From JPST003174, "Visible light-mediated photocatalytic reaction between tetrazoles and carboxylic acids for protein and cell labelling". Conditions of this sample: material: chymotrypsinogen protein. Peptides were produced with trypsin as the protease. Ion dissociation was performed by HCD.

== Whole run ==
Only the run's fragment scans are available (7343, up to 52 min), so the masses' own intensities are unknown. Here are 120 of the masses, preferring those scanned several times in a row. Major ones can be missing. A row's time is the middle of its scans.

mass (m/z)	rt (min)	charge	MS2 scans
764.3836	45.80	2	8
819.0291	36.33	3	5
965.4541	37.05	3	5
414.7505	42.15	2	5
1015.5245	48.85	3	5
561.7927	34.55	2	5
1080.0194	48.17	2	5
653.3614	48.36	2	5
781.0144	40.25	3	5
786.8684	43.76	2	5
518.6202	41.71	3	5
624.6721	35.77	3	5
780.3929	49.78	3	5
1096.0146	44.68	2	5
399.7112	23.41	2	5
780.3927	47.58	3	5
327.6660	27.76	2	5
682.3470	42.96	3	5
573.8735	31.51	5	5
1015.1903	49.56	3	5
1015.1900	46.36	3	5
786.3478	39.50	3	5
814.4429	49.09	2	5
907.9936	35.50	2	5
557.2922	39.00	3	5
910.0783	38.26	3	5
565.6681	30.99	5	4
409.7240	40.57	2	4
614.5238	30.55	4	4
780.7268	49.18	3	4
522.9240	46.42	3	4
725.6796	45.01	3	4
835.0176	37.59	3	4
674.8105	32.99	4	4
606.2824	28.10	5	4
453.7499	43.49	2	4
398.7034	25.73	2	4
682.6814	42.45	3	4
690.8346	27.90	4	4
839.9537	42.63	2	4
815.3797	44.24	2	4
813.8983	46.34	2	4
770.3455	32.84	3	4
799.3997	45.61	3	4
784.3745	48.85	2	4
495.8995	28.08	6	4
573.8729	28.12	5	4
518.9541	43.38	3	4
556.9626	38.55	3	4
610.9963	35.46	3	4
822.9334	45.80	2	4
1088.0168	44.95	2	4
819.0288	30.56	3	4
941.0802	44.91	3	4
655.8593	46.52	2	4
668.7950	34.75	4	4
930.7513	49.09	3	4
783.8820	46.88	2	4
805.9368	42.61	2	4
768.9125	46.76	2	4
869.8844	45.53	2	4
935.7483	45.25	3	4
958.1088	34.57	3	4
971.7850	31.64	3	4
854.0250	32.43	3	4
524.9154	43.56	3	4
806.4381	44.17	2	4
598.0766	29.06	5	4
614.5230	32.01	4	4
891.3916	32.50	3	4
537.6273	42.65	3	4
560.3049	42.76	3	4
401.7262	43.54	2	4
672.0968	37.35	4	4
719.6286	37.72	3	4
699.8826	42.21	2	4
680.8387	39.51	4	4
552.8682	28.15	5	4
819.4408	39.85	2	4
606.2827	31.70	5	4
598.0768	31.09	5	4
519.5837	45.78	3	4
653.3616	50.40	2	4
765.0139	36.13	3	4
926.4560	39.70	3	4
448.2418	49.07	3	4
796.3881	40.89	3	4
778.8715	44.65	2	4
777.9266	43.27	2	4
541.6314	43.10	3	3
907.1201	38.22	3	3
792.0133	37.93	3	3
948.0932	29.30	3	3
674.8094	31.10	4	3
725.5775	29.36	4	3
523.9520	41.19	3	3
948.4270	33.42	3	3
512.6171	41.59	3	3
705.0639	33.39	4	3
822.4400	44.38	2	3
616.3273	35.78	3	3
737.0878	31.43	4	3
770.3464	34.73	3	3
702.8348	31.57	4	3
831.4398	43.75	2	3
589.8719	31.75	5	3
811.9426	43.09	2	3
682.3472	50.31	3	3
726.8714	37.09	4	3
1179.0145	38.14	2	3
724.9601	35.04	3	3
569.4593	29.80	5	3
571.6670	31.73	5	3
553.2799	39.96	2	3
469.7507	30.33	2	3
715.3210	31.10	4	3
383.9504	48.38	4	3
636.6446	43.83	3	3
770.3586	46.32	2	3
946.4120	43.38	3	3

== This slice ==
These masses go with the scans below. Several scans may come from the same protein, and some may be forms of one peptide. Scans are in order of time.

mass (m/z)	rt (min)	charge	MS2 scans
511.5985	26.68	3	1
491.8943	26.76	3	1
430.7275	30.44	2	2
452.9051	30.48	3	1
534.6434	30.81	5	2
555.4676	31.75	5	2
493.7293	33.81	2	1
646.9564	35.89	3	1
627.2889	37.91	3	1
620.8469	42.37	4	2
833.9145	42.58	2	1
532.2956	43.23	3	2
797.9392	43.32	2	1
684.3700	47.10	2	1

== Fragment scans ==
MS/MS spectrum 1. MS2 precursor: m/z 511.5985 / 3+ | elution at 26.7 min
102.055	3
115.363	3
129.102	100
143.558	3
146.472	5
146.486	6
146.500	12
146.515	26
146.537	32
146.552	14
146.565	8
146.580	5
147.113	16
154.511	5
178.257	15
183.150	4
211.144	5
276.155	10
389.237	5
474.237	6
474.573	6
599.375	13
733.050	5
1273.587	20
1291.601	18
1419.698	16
Peaks accounted for: 102.055 = imm. E, 129.102 = y1-H2O, 147.113 = y1, 276.155 = y2, 389.237 = y3, 599.375 = y5, 1273.587 = y10-H2O, 1291.601 = y10, 1419.698 = y11
Putative peptide: LKEC[Carbamidomethyl]C[Carbamidomethyl]DKPILEK
Confidence: uncertain
Next best: LKEC[Carbamidomethyl]C[Carbamidomethyl]DKPLLEK (uncertain)
I/L variants: identical fragment masses.
From: Albumin (ALB, P02769)

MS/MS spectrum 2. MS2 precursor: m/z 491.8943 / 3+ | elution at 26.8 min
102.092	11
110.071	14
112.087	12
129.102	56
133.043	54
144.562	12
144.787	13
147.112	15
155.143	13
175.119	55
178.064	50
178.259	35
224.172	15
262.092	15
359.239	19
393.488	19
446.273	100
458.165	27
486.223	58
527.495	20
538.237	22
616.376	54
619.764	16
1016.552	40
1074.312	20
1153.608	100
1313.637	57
Peaks accounted for: 110.071 = imm. H, 112.087 = imm. R-NH3, 133.043 = a1, 175.119 = y1, 359.239 = y3, 446.273 = y4, 458.165 = b7^2, 486.223 = p-NH3^3, 538.237 = HRED internal, 616.376 = y6, 1016.552 = y9, 1153.608 = y10, 1313.637 = y11
Putative peptide: C[Carbamidomethyl]C[Carbamidomethyl]HREDGLSLAR
Confidence: secure
From: Colipase (CLPS, A0JNQ7)

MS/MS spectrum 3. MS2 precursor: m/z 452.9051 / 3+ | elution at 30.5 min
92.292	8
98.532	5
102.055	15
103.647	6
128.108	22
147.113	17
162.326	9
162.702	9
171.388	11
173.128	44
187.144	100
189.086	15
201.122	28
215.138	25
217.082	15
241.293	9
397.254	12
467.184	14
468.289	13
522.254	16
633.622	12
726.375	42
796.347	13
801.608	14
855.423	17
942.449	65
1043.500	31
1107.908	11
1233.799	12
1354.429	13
Peaks accounted for: 102.055 = imm. E, 147.113 = y1, 173.128 = a2, 187.144 = TL-CO internal, 189.086 = TS internal, 201.122 = b2, 215.138 = TL internal, 217.082 = SE internal, 397.254 = y3, 467.184 = EEAH internal, 468.289 = y4, 522.254 = y9^2, 726.375 = y6, 855.423 = y7, 942.449 = y8, 1043.500 = y9
Putative peptide: VTLTSEEEAHLK
Confidence: secure
From: L-lactate dehydrogenase A chain (LDHA, P13491, Oryctolagus cuniculus)

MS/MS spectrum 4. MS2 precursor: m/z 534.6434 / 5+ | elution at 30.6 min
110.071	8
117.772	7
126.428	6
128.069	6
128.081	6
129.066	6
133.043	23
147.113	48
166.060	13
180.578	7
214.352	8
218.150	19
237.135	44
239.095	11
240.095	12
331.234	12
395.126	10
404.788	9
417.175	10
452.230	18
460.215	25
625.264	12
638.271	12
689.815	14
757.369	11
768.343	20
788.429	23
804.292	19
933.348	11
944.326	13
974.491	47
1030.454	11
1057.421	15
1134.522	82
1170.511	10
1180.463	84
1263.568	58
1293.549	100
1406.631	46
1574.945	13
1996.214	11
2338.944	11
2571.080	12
Peaks accounted for: 110.071 = imm. H, 133.043 = imm. C(cam), 147.113 = y1, 218.150 = y2, 237.135 = b2, 331.234 = y3, 452.230 = y8^2, 638.271 = b10-H2O^2, 768.343 = b12^2, 788.429 = y7, 974.491 = y9, 1134.522 = y10, 1180.463 = b9, 1263.568 = y11, 1293.549 = b10, 1406.631 = b11, 2338.944 = b19
Putative peptide: VHKEC[Carbamidomethyl]C[Carbamidomethyl]H[Carbamidomethyl]GDLLEC[Carbamidomethyl]ADDRADLAK
Confidence: outside chance
Next best: VHK[Carbamidomethyl]EC[Carbamidomethyl]C[Carbamidomethyl]HGDLLEC[Carbamidomethyl]ADDRADLAK (outside chance); VHKE[Carbamidomethyl]C[Carbamidomethyl]C[Carbamidomethyl]HGDLLEC[Carbamidomethyl]ADDRADLAK (outside chance); VHKEC[Carbamidomethyl]C[Carbamidomethyl]HGD[Carbamidomethyl]LLEC[Carbamidomethyl]ADDRADLAK (outside chance)
Localization is not certain.
From: Albumin (ALB, P02769), if the peptide is right

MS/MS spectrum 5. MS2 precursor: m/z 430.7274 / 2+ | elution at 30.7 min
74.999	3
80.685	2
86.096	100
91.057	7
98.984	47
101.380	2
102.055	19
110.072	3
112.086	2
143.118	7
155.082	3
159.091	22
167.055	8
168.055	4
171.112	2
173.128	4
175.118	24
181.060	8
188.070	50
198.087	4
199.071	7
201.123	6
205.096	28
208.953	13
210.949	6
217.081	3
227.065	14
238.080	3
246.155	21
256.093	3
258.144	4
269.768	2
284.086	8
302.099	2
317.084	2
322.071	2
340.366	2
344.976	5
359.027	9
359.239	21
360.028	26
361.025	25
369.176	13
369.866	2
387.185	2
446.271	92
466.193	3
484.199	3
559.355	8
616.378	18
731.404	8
Against scan 2, this peptide measures about 613.22 Da lighter. The peaks in common include that scan's y1, y3, y4 and y6.
Peaks accounted for: 86.096 = imm. L/I, 102.055 = a1, 112.086 = imm. R-NH3, 143.118 = GL-CO internal, 171.112 = GL internal, 173.128 = LS-CO internal, 175.118 = y1, 201.123 = LS internal, 217.081 = a2, 227.065 = b2-H2O, 246.155 = y2, 258.144 = GLS internal, 284.086 = b3-H2O, 302.099 = b3, 359.239 = y3, 446.271 = y4, 484.199 = b5-H2O, 559.355 = y5, 616.378 = y6, 731.404 = y7
Putative peptide: EDGLSLAR
Confidence: secure
From: Colipase (CLPS, A0JNQ7)

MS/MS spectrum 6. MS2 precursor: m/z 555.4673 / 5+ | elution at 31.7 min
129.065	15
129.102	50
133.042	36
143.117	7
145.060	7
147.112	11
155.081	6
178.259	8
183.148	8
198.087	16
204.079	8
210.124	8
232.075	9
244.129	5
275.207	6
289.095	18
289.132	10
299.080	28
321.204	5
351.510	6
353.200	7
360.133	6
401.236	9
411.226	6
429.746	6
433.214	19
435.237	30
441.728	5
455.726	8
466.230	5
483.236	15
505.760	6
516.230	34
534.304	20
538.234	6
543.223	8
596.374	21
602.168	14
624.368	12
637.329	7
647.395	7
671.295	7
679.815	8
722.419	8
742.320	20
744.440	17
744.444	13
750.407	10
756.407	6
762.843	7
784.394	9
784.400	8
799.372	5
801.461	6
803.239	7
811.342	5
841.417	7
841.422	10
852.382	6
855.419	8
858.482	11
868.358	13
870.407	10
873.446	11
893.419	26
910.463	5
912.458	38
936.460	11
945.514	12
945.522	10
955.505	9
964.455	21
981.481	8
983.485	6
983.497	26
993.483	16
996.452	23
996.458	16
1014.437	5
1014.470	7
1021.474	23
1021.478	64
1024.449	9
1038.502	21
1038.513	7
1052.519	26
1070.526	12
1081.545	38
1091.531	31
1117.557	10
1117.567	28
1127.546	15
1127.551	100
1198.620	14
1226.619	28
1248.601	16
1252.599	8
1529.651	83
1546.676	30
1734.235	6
Peaks accounted for: none made
Putative peptide: no confident match

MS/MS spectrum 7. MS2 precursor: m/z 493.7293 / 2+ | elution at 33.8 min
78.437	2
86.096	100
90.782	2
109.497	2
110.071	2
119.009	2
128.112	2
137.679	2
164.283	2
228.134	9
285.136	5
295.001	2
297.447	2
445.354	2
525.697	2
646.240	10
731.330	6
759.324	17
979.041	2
Peaks accounted for: 86.096 = imm. L/I, 110.071 = imm. H, 228.134 = b3, 646.240 = y5, 759.324 = y6
Putative peptide: AVGIWHC[Carbamidomethyl]GS
Confidence: outside chance
From: Large ribosomal subunit protein eL43 (RPL37A, Q3MIC0), if the peptide is right

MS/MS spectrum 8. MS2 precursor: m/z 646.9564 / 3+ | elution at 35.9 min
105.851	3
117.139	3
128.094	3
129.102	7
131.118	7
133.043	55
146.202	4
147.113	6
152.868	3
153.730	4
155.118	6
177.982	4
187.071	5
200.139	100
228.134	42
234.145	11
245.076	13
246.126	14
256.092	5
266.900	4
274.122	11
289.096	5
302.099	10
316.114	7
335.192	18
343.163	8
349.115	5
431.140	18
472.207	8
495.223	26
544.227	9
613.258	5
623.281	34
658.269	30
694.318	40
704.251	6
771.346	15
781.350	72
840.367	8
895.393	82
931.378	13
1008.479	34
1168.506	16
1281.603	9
Peaks accounted for: 129.102 = y1-H2O, 133.043 = imm. C(cam), 147.113 = y1, 187.071 = EG internal, 200.139 = a2, 228.134 = b2, 234.145 = y2, 245.076 = DE internal, 246.126 = LC[Carbamidomethyl]-CO internal, 274.122 = LC[Carbamidomethyl] internal, 289.096 = QC[Carbamidomethyl] internal, 302.099 = DEG internal, 316.114 = EGE internal, 335.192 = y3, 343.163 = b3, 349.115 = C[Carbamidomethyl]TS internal, 431.140 = DEGE internal, 472.207 = b4, 495.223 = y4, 623.281 = y5, 658.269 = b6, 694.318 = y6, 771.346 = b7, 781.350 = y7, 895.393 = y8, 931.378 = b8, 1008.479 = y9, 1168.506 = y10, 1281.603 = y11
Putative peptide: NLDEGELC[Carbamidomethyl]LNSAQC[Carbamidomethyl]TSK
Confidence: secure
From: Colipase (CLPS, A0JNQ7)

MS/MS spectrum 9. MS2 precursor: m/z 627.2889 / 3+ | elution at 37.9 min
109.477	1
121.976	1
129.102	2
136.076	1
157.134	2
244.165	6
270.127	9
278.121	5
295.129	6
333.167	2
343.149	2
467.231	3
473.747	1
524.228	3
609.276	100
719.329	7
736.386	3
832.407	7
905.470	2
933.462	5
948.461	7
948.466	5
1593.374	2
Peaks accounted for: none made
Putative peptide: unidentified

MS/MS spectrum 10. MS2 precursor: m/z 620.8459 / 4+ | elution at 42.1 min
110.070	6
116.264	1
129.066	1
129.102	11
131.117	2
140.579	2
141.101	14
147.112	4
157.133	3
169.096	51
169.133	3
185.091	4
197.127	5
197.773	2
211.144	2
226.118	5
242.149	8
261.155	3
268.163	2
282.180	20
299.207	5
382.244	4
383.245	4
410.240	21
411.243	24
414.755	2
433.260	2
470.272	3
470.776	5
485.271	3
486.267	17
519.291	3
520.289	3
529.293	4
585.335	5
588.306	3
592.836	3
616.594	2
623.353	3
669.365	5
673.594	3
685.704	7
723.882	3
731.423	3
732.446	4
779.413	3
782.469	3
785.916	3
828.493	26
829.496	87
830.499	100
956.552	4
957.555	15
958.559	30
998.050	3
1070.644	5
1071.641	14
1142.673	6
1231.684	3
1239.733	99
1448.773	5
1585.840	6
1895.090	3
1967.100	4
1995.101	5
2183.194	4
Peaks accounted for: 110.070 = imm. H, 129.102 = y1-H2O, 147.112 = y1, 185.091 = b2, 261.155 = y2, 486.267 = y4, 529.293 = y13^3, 585.335 = y5, 616.594 = p-NH3^4, 685.704 = y17^3, 998.050 = b17^2, 1448.773 = y12, 1585.840 = y13, 1967.100 = a17, 1995.101 = b17, 2183.194 = y18
Putative peptide: [Acetyl]-AALKDQLIHNLLKEEHVPQNK
Confidence: probable
From: L-lactate dehydrogenase A chain (LDHA, P13491, Oryctolagus cuniculus)

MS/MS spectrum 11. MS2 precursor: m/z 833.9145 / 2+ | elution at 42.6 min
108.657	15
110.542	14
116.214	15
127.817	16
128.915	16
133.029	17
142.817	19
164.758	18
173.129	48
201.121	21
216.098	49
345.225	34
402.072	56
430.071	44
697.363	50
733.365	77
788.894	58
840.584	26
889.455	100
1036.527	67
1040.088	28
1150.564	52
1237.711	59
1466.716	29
Peaks accounted for: 173.129 = a2, 201.121 = b2, 216.098 = TN internal, 345.225 = y3, 733.365 = y6, 889.455 = y8, 1036.527 = y9, 1150.564 = y10, 1466.716 = y13
Putative peptide: SITNTNFGVC[Carbamidomethyl]LDLGR
Confidence: probable
From: Colipase (CLPS, A0JNQ7)

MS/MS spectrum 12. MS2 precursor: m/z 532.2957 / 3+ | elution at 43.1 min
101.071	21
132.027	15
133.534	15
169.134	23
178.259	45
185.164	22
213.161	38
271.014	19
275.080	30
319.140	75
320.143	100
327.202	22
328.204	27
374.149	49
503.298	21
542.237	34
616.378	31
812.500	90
Peaks accounted for: 101.071 = imm. Q, 275.080 = b3, 374.149 = b4, 503.298 = y5, 542.237 = b6, 616.378 = y6, 812.500 = y8
Putative peptide: GC[Carbamidomethyl]GVPAIQPVLSGLAR
Confidence: probable
From: chymotrypsin (CTRB2, A0AAA9S0M1)

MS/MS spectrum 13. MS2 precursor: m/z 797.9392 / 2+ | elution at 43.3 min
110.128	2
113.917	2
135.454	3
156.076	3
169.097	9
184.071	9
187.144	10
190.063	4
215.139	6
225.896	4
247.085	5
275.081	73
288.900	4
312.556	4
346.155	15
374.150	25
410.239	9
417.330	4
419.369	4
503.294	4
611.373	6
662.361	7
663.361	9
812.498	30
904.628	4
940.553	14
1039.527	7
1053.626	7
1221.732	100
Same neutral mass as scan 12, in a different charge state and at about the same time. Recurring here: scan 12's b3, b4, y5 and y8.
Peaks accounted for: 169.097 = PA internal, 190.063 = a2, 247.085 = a3, 275.081 = b3, 346.155 = a4, 374.150 = b4, 410.239 = PAIQ internal, 503.294 = y5, 611.373 = y12^2, 812.498 = y8, 940.553 = y9, 1221.732 = y12
Putative peptide: GC[Carbamidomethyl]GVPAIQPVLSGLAR
Confidence: probable
From: chymotrypsin (CTRB2, A0AAA9S0M1)

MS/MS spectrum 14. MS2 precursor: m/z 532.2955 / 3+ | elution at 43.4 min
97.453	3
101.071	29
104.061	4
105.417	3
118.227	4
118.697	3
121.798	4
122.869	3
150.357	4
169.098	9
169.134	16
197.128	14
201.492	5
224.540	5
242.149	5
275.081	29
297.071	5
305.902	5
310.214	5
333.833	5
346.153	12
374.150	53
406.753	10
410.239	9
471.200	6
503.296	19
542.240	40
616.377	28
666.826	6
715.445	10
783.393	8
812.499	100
The same precursor as scan 12 and at about the same time. The peaks in common include that scan's b3, b4, b6, y5, y6 and y8.
Peaks accounted for: 101.071 = imm. Q, 169.098 = PA internal, 169.134 = VP-CO internal, 197.128 = VP internal, 242.149 = IQ internal, 275.081 = b3, 310.214 = PVL internal, 346.153 = a4, 374.150 = b4, 406.753 = y8^2, 410.239 = PAIQ internal, 471.200 = b5, 503.296 = y5, 542.240 = b6, 616.377 = y6, 715.445 = y7, 812.499 = y8
Putative peptide: GC[Carbamidomethyl]GVPAIQPVLSGLAR
Confidence: secure
From: chymotrypsin (CTRB2, A0AAA9S0M1)

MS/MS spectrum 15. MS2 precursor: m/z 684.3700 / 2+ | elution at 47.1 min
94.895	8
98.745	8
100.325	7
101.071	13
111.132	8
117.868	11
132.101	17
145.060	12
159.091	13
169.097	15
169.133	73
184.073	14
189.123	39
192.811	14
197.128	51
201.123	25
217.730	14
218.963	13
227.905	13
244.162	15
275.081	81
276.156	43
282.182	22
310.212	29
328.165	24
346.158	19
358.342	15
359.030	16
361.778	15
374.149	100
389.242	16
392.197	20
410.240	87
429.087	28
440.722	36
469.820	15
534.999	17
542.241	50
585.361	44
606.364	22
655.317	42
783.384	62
Compared with scan 13, the neutral mass is about 227.14 Da lighter. Shared peaks include that scan's b3 and b4. Shifted by that mass: that scan's y5 to 276.156 (y3 here), y8 to 585.361 (y6 here).
Peaks accounted for: 101.071 = imm. Q, 132.101 = y1, 145.060 = SG internal, 169.097 = PA internal, 169.133 = VP-CO internal, 189.123 = y2, 197.128 = VP internal, 201.123 = LS internal, 275.081 = b3, 276.156 = y3, 282.182 = PAI internal, 310.212 = PVL internal, 346.158 = a4, 374.149 = b4, 389.242 = y4, 410.240 = PAIQ internal, 542.241 = b6, 585.361 = y6, 606.364 = PAIQPV internal, 783.384 = b8
Putative peptide: GC[Carbamidomethyl]GVPAIQPVLSGL
Confidence: secure
From: chymotrypsin (LOC100848132, A0AAA9S678)

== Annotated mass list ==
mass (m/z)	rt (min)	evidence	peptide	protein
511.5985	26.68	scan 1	LKEC[Carbamidomethyl]C[Carbamidomethyl]DKPILEK (I or L uncertain)	ALB
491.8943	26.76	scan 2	C[Carbamidomethyl]C[Carbamidomethyl]HREDGLSLAR	CLPS
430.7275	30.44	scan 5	EDGLSLAR	CLPS
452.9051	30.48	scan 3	VTLTSEEEAHLK	LDHA
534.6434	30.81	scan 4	VHKEC[Carbamidomethyl]C[Carbamidomethyl]H[Carbamidomethyl]GDLLEC[Carbamidomethyl]ADDRADLAK (only a guess)	ALB, if the peptide is right
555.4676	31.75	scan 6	unlabelled	-
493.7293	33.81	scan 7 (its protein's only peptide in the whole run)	AVGIWHC[Carbamidomethyl]GS (only a guess)	RPL37A, if the peptide is right (rests on one peptide)
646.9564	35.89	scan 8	NLDEGELC[Carbamidomethyl]LNSAQC[Carbamidomethyl]TSK	CLPS
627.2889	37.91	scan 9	unlabelled	-
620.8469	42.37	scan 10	[Acetyl]-AALKDQLIHNLLKEEHVPQNK	LDHA
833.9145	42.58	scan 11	SITNTNFGVC[Carbamidomethyl]LDLGR	CLPS
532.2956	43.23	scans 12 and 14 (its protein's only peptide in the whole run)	GC[Carbamidomethyl]GVPAIQPVLSGLAR	CTRB2 (rests on one peptide)
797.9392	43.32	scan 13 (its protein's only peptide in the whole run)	GC[Carbamidomethyl]GVPAIQPVLSGLAR	CTRB2 (rests on one peptide)
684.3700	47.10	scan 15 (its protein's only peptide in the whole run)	GC[Carbamidomethyl]GVPAIQPVLSGL	chymotrypsin (A0AAA9S678) (rests on one peptide)

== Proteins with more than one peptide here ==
- Scans 2, 5, 8 and 11: 4 peptides of Colipase (CLPS, A0JNQ7). These scans cover residues 27-55 and 95-109 of its 112 residues.
- Scans 3 and 10: 2 peptides of L-lactate dehydrogenase A chain (LDHA, P13491, Oryctolagus cuniculus). These scans cover residues 2-22 and 306-317 of its 332 residues.